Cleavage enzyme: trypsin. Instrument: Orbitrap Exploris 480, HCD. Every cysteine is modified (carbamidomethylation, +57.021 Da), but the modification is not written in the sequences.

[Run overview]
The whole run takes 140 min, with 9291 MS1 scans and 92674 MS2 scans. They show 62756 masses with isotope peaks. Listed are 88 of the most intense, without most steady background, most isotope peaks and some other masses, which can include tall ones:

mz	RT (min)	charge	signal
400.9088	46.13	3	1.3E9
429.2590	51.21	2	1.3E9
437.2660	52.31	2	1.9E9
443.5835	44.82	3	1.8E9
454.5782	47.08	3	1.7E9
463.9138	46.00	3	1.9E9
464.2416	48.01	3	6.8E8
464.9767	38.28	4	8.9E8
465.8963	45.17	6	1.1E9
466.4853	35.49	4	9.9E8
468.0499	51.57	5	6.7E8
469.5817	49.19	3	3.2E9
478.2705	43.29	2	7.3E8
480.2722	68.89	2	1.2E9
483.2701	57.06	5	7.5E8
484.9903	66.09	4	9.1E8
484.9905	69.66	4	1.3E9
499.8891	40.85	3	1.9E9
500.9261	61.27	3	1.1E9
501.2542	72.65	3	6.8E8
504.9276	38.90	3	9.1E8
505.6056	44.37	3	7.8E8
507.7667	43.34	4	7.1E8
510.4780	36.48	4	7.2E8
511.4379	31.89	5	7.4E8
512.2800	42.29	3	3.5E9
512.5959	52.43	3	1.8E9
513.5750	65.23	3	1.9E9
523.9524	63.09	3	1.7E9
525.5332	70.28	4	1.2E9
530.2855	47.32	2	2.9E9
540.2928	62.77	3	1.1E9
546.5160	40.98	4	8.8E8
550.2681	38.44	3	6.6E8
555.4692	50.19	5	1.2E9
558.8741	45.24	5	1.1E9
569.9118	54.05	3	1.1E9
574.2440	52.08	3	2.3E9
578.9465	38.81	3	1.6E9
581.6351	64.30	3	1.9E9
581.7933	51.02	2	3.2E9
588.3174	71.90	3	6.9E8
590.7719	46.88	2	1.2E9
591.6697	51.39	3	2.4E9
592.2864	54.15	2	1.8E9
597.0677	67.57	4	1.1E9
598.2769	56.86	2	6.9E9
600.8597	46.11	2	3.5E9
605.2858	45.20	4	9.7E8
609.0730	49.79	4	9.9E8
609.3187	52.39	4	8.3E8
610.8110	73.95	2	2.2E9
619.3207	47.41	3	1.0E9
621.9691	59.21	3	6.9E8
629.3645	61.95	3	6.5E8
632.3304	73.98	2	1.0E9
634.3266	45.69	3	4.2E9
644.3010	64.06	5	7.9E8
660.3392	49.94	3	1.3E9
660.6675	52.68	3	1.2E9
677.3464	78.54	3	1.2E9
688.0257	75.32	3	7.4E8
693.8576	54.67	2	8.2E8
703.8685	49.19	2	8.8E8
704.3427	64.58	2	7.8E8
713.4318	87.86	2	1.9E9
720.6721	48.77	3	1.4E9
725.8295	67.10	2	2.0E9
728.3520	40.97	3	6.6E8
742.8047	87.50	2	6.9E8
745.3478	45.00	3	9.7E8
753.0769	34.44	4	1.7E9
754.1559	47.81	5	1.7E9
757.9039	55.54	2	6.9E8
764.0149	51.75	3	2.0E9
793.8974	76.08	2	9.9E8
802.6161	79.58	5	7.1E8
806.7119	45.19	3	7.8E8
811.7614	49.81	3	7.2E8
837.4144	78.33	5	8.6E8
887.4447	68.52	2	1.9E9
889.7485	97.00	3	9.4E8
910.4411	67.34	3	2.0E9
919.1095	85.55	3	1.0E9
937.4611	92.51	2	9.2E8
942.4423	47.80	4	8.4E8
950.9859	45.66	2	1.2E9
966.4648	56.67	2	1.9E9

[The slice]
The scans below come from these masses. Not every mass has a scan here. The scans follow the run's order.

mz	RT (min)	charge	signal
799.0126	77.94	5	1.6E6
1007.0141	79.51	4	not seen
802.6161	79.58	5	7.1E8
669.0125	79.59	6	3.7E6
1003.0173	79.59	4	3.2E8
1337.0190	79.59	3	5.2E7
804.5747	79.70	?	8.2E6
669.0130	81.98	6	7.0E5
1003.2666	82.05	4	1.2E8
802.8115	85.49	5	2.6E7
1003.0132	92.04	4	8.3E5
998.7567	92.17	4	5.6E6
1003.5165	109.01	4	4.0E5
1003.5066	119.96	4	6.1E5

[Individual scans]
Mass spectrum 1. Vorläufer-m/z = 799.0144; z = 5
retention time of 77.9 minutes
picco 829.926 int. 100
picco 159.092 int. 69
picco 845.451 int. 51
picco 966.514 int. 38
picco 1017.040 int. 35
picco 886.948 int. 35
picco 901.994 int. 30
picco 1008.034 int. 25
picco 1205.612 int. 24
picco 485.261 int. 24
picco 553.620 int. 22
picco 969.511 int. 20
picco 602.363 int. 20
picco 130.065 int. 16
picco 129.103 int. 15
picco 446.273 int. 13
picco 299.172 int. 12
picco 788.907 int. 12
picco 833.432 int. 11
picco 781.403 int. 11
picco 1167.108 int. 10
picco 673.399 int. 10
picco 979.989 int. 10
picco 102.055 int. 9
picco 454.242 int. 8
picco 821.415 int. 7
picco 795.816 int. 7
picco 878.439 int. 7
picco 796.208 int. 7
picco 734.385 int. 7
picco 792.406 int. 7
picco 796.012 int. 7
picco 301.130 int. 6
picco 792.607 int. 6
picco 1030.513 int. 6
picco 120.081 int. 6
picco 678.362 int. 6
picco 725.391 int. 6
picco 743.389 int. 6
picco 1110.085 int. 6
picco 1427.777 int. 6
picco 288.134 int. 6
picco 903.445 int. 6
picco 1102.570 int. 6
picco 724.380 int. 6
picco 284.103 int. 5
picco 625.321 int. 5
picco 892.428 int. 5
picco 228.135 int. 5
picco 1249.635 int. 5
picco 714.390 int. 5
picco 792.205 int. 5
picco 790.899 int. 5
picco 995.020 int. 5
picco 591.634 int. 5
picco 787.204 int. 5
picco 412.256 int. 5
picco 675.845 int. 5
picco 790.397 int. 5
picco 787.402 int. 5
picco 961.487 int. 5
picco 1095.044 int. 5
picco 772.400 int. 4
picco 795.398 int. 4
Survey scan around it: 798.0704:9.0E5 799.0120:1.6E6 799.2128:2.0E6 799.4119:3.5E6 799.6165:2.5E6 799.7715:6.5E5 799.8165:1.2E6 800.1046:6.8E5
Interpreted peaks: 446.273: y4, 602.363: y6 +GV, 673.399: y7 +A, 833.432: y8 +C, 961.487: y9 +Q, 1205.612: y11 +PF, 724.380: y13^2+ +NK, 781.403: y14^2+ +N, 829.926: y15^2+ +P, 553.620: y15^3+, 886.948: y16^2+ +N, 591.634: y16^3+, 979.989: y17^2+ +W, 1030.513: y18^2+ +T, 1095.044: y19^2+ +E, 228.135: b2 +LN, 299.172: b3 +A, 412.256: b4 +L, 788.907: b15^2+, 845.451: b16^2+ +L, 901.994: b17^2+ +I, 966.514: b18^2+ +E, 1017.040: b19^2+ +T, 678.362: b19^3+, 1110.085: b20^2+ +W, 1167.108: b21^2+ +N, 772.400: y14-H2O^2+, 821.415: y15-NH3^2+, 878.439: y16-NH3^2+, 1008.034: b19-H2O^2+, 288.134: internal TW, 301.130: internal WN, 454.242: internal PNNK, 102.055: immonium E, 120.081: immonium F, 159.092: immonium W
Best candidate: LNALKPDNRIES(-18.01)EGGLIETWNPNNKPFQCAGVALSR - doubtful, 35% / LNALKPD(-18.01)NRIESEGGLIETWNPNNKPFQCAGVALSR - doubtful, 20% / LNALKPDNRIE(-18.01)SEGGLIETWNPNNKPFQCAGVALSR - doubtful, 15% / LNALKPDNRIESE(-18.01)GGLIETWNPNNKPFQCAGVALSR - doubtful, 15%
Localization is not certain.

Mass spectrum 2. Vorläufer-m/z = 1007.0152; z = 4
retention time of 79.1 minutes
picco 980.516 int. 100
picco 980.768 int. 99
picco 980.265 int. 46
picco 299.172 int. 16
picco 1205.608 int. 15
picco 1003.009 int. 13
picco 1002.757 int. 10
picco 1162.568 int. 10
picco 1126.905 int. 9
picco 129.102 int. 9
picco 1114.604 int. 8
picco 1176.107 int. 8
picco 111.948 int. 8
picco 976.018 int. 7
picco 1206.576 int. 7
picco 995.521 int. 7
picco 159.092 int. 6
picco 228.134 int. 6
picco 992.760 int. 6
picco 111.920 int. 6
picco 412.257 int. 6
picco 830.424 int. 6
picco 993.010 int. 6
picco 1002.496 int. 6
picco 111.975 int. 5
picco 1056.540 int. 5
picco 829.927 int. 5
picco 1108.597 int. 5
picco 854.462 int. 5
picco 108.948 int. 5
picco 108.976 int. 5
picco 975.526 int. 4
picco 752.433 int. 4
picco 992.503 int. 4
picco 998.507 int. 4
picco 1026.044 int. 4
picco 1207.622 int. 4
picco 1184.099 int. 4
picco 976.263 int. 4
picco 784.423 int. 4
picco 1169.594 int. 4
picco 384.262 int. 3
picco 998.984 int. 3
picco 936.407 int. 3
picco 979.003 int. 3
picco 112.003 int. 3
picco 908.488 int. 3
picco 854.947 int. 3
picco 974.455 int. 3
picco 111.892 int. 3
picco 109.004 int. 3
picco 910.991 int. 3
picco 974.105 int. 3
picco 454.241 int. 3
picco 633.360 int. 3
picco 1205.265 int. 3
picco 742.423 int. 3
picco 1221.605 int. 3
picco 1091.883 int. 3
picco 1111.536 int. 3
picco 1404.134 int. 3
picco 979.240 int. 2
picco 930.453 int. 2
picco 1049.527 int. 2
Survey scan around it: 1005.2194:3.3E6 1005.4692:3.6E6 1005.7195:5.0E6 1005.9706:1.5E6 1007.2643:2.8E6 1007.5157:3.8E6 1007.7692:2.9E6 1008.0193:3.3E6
Interpreted peaks: 1205.608: y11, 829.927: y15^2+, 1091.883: y29^3+, 1162.568: y31^3+ +PD, 1205.265: y32^3+ +K, 228.134: b2 +LN, 299.172: b3 +A, 412.257: b4 +L, 752.433: b7 +KPD, 854.462: b16^2+, 910.991: b17^2+ +I, 975.526: b18^2+ +E, 1026.044: b19^2+ +T, 1184.099: b21^2+ +W(+15.99)N, 384.262: a4, 1002.757: parent-NH3^4+, 454.241: internal PNNK, 159.092: immonium W, 830.424: y15^2+ isotope, 1003.009: parent-NH3^4+ isotope
Best candidate: LNALKPDNRIESEGGLIETW(+15.99)NPNNKPFQCAGVALSR - doubtful, 35%

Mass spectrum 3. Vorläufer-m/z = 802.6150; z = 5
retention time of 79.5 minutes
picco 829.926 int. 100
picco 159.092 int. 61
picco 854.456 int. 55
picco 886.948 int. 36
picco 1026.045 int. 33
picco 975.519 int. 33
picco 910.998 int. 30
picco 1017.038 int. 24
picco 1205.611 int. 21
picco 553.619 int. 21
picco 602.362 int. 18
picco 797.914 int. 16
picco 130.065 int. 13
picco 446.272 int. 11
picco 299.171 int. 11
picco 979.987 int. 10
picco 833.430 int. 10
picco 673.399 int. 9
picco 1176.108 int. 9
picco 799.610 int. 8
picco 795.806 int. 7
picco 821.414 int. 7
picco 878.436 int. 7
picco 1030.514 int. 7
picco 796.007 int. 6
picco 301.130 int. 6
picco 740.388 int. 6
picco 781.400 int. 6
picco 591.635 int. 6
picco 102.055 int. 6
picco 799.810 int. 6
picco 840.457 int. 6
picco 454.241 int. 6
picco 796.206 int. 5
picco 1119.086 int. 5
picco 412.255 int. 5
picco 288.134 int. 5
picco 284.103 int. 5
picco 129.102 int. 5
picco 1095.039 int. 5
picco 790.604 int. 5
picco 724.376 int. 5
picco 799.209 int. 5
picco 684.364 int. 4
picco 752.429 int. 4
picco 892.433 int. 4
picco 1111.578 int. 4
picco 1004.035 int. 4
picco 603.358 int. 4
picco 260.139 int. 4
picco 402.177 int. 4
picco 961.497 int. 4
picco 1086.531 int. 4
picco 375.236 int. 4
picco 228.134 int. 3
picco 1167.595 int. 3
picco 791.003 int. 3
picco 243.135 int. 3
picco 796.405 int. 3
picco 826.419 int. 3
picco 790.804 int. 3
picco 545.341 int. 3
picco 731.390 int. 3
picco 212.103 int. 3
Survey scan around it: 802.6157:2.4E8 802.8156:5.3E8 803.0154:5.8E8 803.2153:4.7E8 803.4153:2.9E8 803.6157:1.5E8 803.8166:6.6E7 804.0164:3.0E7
Interpreted peaks: 375.236: y3 +LSR, 446.272: y4 +A, 545.341: y5 +V, 602.362: y6 +G, 673.399: y7 +A, 833.430: y8 +C, 961.497: y9 +Q, 1205.611: y11 +PF, 724.376: y13^2+ +NK, 781.400: y14^2+ +N, 829.926: y15^2+ +P, 553.619: y15^3+, 886.948: y16^2+ +N, 591.635: y16^3+, 979.987: y17^2+ +W, 1030.514: y18^2+ +T, 1095.039: y19^2+ +E, 228.134: b2 +LN, 299.171: b3 +A, 412.255: b4 +L, 752.429: b7 +KPD, 797.914: b15^2+, 854.456: b16^2+ +L, 910.998: b17^2+ +I, 975.519: b18^2+ +E, 1026.045: b19^2+ +T, 684.364: b19^3+, 1119.086: b20^2+ +W, 1176.108: b21^2+ +N, 821.414: y15-NH3^2+, 878.436: y16-NH3^2+, 1017.038: b19-H2O^2+, 1167.595: b21-NH3^2+, 799.209: parent-NH3^5+, 212.103: internal NP, 243.135: internal IE, 260.139: internal TW-CO, 288.134: internal TW, 301.130: internal WN, 402.177: internal TWN, 454.241: internal PNNK, 102.055: immonium E, 159.092: immonium W
Best candidate: LNALKPDNRIESEGGLIETWNPNNKPFQCAGVALSR - confident, 99%

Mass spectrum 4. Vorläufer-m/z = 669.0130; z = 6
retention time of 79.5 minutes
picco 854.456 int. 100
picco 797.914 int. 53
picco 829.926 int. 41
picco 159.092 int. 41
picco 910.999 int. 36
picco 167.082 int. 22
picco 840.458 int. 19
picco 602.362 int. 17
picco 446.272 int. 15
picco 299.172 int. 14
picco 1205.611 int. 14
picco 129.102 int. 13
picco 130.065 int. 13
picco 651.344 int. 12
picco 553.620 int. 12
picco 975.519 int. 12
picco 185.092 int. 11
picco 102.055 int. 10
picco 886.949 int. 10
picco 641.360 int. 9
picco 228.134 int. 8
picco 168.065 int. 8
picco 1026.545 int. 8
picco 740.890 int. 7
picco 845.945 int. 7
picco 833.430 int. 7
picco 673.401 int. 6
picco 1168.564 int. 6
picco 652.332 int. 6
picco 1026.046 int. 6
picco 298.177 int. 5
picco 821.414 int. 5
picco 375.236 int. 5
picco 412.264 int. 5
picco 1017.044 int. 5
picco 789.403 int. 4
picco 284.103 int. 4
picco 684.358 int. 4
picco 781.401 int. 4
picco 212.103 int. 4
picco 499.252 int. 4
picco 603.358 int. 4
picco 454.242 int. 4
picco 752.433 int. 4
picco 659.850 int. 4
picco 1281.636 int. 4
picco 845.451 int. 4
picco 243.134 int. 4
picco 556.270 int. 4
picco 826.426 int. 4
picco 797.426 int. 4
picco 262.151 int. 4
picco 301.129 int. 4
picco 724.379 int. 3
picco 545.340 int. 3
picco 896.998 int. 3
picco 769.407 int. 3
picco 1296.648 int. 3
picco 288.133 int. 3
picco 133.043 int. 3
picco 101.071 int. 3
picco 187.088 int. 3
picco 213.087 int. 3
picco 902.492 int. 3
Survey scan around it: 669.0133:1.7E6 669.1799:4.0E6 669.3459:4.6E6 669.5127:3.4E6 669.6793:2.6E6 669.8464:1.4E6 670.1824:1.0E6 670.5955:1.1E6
The same neutral mass as scan 3, at another charge and at about the same time. Recurring here: scan 3's y7, y8, y11, y13^2+, y14^2+, y15^2+, y15^3+ and y16^2+.
Interpreted peaks: 262.151: y2 +SR, 375.236: y3 +L, 446.272: y4 +A, 545.340: y5 +V, 602.362: y6 +G, 673.401: y7 +A, 833.430: y8 +C, 1205.611: y11 +PFQ, 724.379: y13^2+ +NK, 781.401: y14^2+ +N, 829.926: y15^2+ +P, 553.620: y15^3+, 886.949: y16^2+ +N, 228.134: b2 +LN, 299.172: b3 +A, 752.433: b7, 740.890: b13^2+, 769.407: b14^2+ +G, 797.914: b15^2+ +G, 854.456: b16^2+ +L, 910.999: b17^2+ +I, 975.519: b18^2+ +E, 1026.046: b19^2+ +T, 684.358: b19^3+, 821.414: y15-NH3^2+, 789.403: b15-NH3^2+, 845.451: b16-H2O^2+, 845.945: b16-NH3^2+, 902.492: b17-NH3^2+, 1017.044: b19-H2O^2+, 185.092: internal PD-CO, 212.103: internal NP, 213.087: internal PD, 243.134: internal IE, 288.133: internal TW, 301.129: internal WN, 454.242: internal PNNK, 101.071: immonium Q, 102.055: immonium E, 133.043: immonium C(cam), 159.092: immonium W, 1026.545: b19^2+ isotope
Best candidate: LNALKPDNRIESEGGLIETWNPNNKPFQCAGVALSR - confident, 99%

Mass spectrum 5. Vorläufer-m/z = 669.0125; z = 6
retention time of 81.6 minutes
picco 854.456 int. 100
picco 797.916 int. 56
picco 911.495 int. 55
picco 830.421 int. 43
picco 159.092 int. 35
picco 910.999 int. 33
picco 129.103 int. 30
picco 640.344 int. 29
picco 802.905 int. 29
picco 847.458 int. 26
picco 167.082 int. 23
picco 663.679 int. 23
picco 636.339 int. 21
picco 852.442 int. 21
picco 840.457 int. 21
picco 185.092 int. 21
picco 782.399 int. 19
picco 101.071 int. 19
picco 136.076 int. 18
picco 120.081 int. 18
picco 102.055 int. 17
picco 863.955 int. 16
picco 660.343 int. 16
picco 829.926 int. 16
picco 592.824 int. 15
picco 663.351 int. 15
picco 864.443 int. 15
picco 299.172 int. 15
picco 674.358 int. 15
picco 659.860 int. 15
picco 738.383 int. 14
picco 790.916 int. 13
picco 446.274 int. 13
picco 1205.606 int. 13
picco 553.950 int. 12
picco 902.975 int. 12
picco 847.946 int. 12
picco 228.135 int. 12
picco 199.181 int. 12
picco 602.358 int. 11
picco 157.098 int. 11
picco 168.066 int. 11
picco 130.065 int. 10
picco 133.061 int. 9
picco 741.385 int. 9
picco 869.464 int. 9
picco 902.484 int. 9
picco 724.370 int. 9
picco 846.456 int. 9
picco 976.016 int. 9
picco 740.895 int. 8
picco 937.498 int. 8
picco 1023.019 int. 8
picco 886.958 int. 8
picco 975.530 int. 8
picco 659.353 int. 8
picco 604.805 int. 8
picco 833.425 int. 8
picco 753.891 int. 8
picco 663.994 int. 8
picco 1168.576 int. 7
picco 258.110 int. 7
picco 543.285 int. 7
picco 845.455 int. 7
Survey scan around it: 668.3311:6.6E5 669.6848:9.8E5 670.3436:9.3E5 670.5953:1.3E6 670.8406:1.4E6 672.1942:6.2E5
Same precursor as scan 4, but 2 min later. Recurring here: scan 4's b18^2+, y4, y6, y8, y11, y13^2+, y15^2+ and y16^2+.
Interpreted peaks: 446.274: y4, 602.358: y6 +GV, 833.425: y8 +CA, 1205.606: y11 +PFQ, 724.370: y13^2+ +NK, 829.926: y15^2+ +PN, 886.958: y16^2+ +N, 228.135: b2 +LN, 299.172: b3 +A, 740.895: b13^2+, 797.916: b15^2+ +GG, 854.456: b16^2+ +L, 910.999: b17^2+ +I, 975.530: b18^2+ +E, 845.455: b16-H2O^2+, 902.484: b17-NH3^2+, 101.071: immonium Q, 102.055: immonium E, 120.081: immonium F, 159.092: immonium W, 911.495: b17^2+ isotope
Best candidate: LNALKPDNRIESEGGLIETWNPNNKPFQCAGVALSR - fairly confident, 90%

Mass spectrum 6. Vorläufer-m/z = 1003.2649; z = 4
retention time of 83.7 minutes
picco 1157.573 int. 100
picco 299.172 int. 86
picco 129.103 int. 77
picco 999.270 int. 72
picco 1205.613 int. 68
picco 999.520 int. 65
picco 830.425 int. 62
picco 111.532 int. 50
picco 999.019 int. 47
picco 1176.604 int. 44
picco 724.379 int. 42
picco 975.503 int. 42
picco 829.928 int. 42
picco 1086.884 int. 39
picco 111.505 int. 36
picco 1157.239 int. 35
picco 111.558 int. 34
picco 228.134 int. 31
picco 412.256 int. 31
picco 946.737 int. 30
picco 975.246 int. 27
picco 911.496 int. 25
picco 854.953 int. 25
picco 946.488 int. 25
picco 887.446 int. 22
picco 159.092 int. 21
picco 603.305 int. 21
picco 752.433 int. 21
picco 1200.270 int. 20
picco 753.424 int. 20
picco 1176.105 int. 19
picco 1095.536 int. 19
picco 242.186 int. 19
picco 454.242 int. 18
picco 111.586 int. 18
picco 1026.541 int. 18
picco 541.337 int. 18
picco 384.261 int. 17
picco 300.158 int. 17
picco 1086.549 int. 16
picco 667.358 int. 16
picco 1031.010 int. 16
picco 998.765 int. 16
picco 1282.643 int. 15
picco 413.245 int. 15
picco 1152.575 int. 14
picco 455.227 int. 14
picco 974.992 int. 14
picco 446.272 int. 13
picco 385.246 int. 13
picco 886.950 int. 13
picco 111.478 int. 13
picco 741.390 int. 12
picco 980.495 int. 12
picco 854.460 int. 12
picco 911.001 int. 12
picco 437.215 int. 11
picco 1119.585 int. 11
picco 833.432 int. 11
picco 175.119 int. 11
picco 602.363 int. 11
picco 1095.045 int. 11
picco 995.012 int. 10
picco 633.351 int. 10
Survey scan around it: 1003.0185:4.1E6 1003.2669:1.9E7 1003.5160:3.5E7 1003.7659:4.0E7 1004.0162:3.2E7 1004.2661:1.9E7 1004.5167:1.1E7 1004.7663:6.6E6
Compared with scan 3, the neutral mass is about 0.99 Da heavier. Shared peaks include scan 3's y4, y6, y8, y11, y13^2+, y15^2+, y16^2+ and y19^2+. Shifted by that mass, divided by the ion's charge: that scan's b16^2+ to 854.953, b17^2+ to 911.496, b19^2+ to 1026.541, b20^2+ to 1119.585, b21^2+ to 1176.604.
Interpreted peaks: 175.119: y1 +R, 446.272: y4 +ALS, 602.363: y6 +GV, 833.432: y8 +CA, 1205.613: y11 +PFQ, 603.305: y11^2+, 667.358: y12^2+ +K, 724.379: y13^2+ +N, 829.928: y15^2+ +PN, 886.950: y16^2+ +N, 1095.045: y19^2+ +ETW, 1086.884: y29^3+, 1157.573: y31^3+ +PD, 1200.270: y32^3+ +K, 946.488: y34^4+ +AL, 974.992: y35^4+ +N, 228.134: b2 +LN, 299.172: b3 +A, 412.256: b4 +L, 752.433: b7 +KPD, 633.351: b11^2+, 741.390: b13^2+ +SE, 854.953: b16^2+ +GGL, 911.496: b17^2+ +I, 1026.541: b19^2+ +ET, 1119.585: b20^2+ +W, 1176.604: b21^2+ +N, 384.261: a4, 998.765: parent-H2O^4+, 999.019: parent-NH3^4+, 242.186: internal LK, 454.242: internal PNNK, 159.092: immonium W, 830.425: y15^2+ isotope, 887.446: y16^2+ isotope, 946.737: y34^4+ isotope, 975.246: y35^4+ isotope, 975.503: y35^4+ 2nd isotope, 999.270: parent-NH3^4+ isotope, 999.520: parent-NH3^4+ 2nd isotope
Best candidate: LNALKPDN(+0.98)RIESEGGLIETWNPNNKPFQCAGVALSR - leaning, 70% / LNALKPDNRIESEGGLIETWNPN(+0.98)NKPFQCAGVALSR - doubtful, 10%
Localization is not certain.

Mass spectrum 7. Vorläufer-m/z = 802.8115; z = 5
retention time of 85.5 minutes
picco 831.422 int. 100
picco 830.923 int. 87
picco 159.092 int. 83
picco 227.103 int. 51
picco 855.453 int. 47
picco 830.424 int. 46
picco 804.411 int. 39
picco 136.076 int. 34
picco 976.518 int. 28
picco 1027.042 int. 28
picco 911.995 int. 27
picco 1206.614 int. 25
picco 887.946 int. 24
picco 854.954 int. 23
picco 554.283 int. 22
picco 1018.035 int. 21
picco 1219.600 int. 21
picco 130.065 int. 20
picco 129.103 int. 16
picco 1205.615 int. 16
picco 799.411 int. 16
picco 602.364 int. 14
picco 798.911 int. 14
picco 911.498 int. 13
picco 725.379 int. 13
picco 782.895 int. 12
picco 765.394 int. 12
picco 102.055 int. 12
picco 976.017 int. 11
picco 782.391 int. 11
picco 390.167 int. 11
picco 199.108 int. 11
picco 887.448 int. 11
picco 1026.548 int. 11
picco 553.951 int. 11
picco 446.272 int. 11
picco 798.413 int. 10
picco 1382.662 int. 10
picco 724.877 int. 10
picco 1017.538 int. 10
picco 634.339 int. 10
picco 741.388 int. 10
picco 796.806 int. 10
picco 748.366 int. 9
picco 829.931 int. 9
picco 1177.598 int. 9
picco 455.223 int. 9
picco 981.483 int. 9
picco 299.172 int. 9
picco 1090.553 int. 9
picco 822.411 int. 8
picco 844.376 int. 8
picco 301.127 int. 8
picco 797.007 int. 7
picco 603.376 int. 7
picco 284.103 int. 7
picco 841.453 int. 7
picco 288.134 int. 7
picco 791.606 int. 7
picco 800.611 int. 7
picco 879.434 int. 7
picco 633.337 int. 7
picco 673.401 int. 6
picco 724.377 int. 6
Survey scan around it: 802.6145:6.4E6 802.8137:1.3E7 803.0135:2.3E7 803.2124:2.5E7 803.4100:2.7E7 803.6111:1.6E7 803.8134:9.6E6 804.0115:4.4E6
Relative to scan 3, this peptide measures about 0.98 Da heavier. Recurring here: scan 3's b3, y4, y6, y7, y11, y13^2+ and y15^2+. Moved by the same mass, divided by the ion's charge: scan 3's b15^2+ to 798.413, b16^2+ to 854.954, b17^2+ to 911.498, b18^2+ to 976.017, b19^2+ to 1026.548.
Interpreted peaks: 446.272: y4, 602.364: y6 +GV, 673.401: y7 +A, 1205.615: y11, 724.377: y13^2+ +NK, 829.931: y15^2+ +PN, 299.172: b3 +LNA, 633.337: b11^2+, 741.388: b13^2+ +SE, 798.413: b15^2+ +GG, 854.954: b16^2+ +L, 911.498: b17^2+ +I, 976.017: b18^2+ +E, 1026.548: b19^2+ +T, 1090.553: y10-H2O, 1017.538: b19-H2O^2+, 1018.035: b19-NH3^2+, 799.411: parent-NH3^5+, 102.055: immonium E, 159.092: immonium W, 724.877: y13^2+ isotope, 725.379: y13^2+ 2nd isotope, 798.911: b15^2+ isotope, 855.453: b16^2+ isotope, 911.995: b17^2+ isotope
Best candidate: LNALKPDN(+0.98)RIESEGGLIETWNPNNKPFQCAGVALSR - leaning, 65% / LN(+0.98)ALKPDNRIESEGGLIETWNPNNKPFQCAGVALSR - doubtful, 15%
Localization is not certain.

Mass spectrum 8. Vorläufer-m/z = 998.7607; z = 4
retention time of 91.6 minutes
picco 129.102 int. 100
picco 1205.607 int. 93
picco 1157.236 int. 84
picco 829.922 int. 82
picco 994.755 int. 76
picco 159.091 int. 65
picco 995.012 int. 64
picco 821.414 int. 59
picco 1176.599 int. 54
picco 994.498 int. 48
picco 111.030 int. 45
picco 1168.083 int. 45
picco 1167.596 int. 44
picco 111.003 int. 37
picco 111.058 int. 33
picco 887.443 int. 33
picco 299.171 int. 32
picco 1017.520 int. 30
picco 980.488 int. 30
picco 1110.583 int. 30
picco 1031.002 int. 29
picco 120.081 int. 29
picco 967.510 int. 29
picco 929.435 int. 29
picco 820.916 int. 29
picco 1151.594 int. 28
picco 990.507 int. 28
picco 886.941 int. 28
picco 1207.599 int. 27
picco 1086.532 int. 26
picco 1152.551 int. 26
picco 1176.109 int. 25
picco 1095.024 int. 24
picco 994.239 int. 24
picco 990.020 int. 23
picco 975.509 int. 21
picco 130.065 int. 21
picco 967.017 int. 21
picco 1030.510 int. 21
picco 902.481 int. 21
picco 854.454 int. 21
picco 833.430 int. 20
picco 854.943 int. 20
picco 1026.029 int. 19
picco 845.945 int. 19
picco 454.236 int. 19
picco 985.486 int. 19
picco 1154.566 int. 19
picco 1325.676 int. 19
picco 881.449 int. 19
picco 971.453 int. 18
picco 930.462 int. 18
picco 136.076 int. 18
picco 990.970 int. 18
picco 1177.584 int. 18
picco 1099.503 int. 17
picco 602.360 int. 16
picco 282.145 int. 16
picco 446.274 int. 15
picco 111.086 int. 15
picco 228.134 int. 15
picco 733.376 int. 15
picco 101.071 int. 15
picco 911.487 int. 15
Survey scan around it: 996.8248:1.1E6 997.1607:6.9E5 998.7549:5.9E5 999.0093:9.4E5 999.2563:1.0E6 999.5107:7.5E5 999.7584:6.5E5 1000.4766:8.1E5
Interpreted peaks: 446.274: y4, 602.360: y6 +GV, 833.430: y8 +CA, 1205.607: y11 +PFQ, 829.922: y15^2+, 886.941: y16^2+ +N, 1030.510: y18^2+ +TW, 1095.024: y19^2+ +E, 1151.594: y20^2+ +I, 228.134: b2 +LN, 299.171: b3 +A, 845.945: b16^2+, 902.481: b17^2+ +I, 967.017: b18^2+ +E, 1017.520: b19^2+ +T, 1110.583: b20^2+ +W, 1167.596: b21^2+ +N, 820.916: y15-H2O^2+, 821.414: y15-NH3^2+, 1086.532: y19-NH3^2+, 282.145: b3-NH3, 1207.599: b22-NH3^2+, 994.239: parent-H2O^4+, 994.498: parent-NH3^4+, 101.071: immonium Q, 120.081: immonium F, 159.091: immonium W, 887.443: y16^2+ isotope, 994.755: parent-NH3^4+ isotope, 995.012: parent-NH3^4+ 2nd isotope
Best candidate: LNALKPDN(-17.03)RIESEGGLIETWNPNNKPFQCAGVALSR - doubtful, 30%

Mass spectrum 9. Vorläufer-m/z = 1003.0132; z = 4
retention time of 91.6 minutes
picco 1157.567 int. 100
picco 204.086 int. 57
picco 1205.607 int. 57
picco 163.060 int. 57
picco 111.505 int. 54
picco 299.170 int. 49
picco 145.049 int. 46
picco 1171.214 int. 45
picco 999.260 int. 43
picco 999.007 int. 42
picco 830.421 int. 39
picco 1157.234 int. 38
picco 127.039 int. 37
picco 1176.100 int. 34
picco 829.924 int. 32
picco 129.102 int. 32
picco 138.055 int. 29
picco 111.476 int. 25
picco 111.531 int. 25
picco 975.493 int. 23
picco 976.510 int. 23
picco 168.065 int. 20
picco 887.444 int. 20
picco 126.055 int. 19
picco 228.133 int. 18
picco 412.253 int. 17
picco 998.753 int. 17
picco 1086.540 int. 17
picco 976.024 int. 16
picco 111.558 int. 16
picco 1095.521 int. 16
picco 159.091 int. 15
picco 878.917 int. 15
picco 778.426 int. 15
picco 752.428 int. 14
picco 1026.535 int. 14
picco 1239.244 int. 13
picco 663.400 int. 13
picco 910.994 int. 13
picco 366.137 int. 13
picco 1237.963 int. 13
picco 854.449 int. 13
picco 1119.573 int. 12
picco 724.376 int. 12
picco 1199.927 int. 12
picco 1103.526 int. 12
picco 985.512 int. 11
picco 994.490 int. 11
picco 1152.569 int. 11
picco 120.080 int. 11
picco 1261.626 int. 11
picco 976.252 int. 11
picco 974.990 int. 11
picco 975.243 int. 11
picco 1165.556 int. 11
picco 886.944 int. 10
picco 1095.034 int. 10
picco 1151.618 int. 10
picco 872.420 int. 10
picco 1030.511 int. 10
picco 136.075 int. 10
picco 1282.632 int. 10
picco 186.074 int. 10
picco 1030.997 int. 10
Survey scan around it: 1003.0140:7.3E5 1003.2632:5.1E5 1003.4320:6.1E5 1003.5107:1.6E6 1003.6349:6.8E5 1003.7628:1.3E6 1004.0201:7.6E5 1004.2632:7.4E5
Same neutral mass as scan 5, at another charge, but 10 min later. The peaks in common include scan 5's b2, b3, b16^2+, b17^2+, y11, y13^2+, y15^2+ and y16^2+.
Interpreted peaks: 1205.607: y11, 724.376: y13^2+ +NK, 829.924: y15^2+ +PN, 886.944: y16^2+ +N, 1030.511: y18^2+ +TW, 1095.034: y19^2+ +E, 1086.540: y29^3+, 1157.234: y31^3+ +PD, 1199.927: y32^3+ +K, 228.133: b2 +LN, 299.170: b3 +A, 412.253: b4 +L, 752.428: b7 +KPD, 854.449: b16^2+, 910.994: b17^2+ +I, 1176.100: b21^2+, 998.753: parent-NH3^4+, 120.080: immonium F, 159.091: immonium W, 830.421: y15^2+ isotope, 887.444: y16^2+ isotope, 999.007: parent-NH3^4+ isotope, 999.260: parent-NH3^4+ 2nd isotope, 1157.567: y31^3+ isotope
Best candidate: LNALKPDNRIESEGGLIETWNPNNKPFQCAGVALSR - fairly confident, 90%

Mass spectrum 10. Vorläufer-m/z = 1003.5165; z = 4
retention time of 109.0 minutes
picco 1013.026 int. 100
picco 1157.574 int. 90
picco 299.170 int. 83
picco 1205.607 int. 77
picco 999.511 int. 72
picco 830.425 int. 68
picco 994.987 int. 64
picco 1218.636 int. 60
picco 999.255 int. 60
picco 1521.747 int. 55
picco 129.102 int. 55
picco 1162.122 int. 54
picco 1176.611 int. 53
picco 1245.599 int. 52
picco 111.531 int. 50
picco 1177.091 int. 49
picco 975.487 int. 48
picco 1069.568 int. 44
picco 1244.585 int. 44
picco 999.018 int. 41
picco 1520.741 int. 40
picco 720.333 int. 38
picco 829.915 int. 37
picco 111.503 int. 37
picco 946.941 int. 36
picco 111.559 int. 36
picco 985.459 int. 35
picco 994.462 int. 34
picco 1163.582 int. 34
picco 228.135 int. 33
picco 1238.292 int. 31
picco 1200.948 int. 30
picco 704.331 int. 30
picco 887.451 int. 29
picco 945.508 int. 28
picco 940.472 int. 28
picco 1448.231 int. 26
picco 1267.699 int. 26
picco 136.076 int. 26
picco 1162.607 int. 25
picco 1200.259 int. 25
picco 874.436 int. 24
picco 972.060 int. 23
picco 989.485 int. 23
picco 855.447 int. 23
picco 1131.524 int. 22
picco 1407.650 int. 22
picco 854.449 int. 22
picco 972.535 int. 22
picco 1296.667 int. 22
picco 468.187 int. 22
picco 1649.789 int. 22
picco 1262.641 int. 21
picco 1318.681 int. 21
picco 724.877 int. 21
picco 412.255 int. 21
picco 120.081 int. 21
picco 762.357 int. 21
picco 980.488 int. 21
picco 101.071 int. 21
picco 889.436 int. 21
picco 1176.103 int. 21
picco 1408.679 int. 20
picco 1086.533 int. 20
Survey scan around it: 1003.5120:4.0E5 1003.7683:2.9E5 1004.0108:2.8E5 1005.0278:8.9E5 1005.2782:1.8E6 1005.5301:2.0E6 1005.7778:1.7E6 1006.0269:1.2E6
Interpreted peaks: 1205.607: y11, 830.425: y15^2+, 887.451: y16^2+ +N, 980.488: y17^2+ +W, 1157.574: y31^3+, 1200.259: y32^3+ +K, 228.135: b2 +LN, 299.170: b3 +A, 412.255: b4 +L, 854.449: b16^2+, 1176.103: b21^2+, 1086.533: y19-H2O^2+, 1520.741: b14-NH3, 999.018: parent-NH3^4+, 101.071: immonium Q, 120.081: immonium F, 1176.611: b21^2+ isotope, 1521.747: b14-NH3 isotope
Best candidate: LNALKPDNRIESEGGLIETWNPN(+0.98)NKPFQCAGVALSR picked at isotope +1 - leaning, 80%

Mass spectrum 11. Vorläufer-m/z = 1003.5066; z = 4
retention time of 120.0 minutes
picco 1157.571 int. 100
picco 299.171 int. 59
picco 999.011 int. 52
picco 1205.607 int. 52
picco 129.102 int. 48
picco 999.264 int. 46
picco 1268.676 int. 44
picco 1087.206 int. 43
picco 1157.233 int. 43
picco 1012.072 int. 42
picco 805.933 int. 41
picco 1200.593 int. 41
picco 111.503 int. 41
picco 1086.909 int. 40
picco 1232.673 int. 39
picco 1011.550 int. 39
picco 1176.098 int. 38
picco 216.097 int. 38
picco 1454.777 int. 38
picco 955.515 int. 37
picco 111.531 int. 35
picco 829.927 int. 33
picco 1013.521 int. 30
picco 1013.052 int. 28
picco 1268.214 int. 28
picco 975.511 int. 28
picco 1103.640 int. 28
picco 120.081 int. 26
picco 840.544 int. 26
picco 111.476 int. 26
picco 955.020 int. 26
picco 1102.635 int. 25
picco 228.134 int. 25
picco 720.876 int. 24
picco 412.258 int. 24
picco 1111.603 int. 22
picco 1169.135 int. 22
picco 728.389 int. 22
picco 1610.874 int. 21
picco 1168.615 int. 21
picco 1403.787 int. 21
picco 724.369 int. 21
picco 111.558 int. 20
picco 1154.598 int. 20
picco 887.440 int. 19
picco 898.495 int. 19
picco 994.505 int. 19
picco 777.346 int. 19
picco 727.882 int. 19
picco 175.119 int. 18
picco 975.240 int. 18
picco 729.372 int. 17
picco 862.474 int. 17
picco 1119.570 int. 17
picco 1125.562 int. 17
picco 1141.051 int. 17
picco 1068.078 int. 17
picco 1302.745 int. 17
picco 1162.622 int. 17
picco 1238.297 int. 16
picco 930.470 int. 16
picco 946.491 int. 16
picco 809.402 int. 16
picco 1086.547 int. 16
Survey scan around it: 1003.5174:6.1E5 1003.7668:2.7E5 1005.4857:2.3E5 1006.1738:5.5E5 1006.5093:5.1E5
Interpreted peaks: 175.119: y1 +R, 1205.607: y11, 724.369: y13^2+ +NK, 829.927: y15^2+ +PN, 887.440: y16^2+ +N(+0.98), 1087.206: y29^3+, 1125.562: y30^3+ +D, 1200.593: y32^3+ +KP, 1238.297: y33^3+ +L, 975.240: y35^4+ +NA, 228.134: b2 +LN, 299.171: b3 +A, 412.258: b4 +L, 1119.570: b20^2+, 999.011: parent-H2O^4+, 999.264: parent-NH3^4+, 120.081: immonium F
Best candidate: LNALKPDN(+0.98)RIESEGGLIETWN(+0.98)PNNKPFQCAGVALSR - tentative, 40% / LNALKPDNRIESEGGLIETWN(+0.98)PNNKPFQCAGVALSR picked at isotope +1 - doubtful, 20%
Either deamidation, or the instrument picked a heavier isotope.

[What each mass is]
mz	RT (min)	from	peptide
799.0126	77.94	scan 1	LNALKPDNRIES(-18.01)EGGLIETWNPNNKPFQCAGVALSR (site uncertain)
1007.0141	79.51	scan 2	LNALKPDNRIESEGGLIETW(+15.99)NPNNKPFQCAGVALSR (only a guess)
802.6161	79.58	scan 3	LNALKPDNRIESEGGLIETWNPNNKPFQCAGVALSR
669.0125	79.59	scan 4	LNALKPDNRIESEGGLIETWNPNNKPFQCAGVALSR
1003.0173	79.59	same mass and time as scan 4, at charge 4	LNALKPDNRIESEGGLIETWNPNNKPFQCAGVALSR
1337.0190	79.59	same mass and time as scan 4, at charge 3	LNALKPDNRIESEGGLIETWNPNNKPFQCAGVALSR
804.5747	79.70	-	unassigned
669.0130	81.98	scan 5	LNALKPDNRIESEGGLIETWNPNNKPFQCAGVALSR
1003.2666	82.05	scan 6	LNALKPDN(+0.98)RIESEGGLIETWNPNNKPFQCAGVALSR (uncertain)
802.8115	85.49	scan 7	LNALKPDN(+0.98)RIESEGGLIETWNPNNKPFQCAGVALSR (uncertain)
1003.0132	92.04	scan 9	LNALKPDNRIESEGGLIETWNPNNKPFQCAGVALSR
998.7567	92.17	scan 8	LNALKPDN(-17.03)RIESEGGLIETWNPNNKPFQCAGVALSR (only a guess)
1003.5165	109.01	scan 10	LNALKPDNRIESEGGLIETWNPN(+0.98)NKPFQCAGVALSR picked at isotope +1 (uncertain)
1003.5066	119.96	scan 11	LNALKPDN(+0.98)RIESEGGLIETWN(+0.98)PNNKPFQCAGVALSR (only a guess)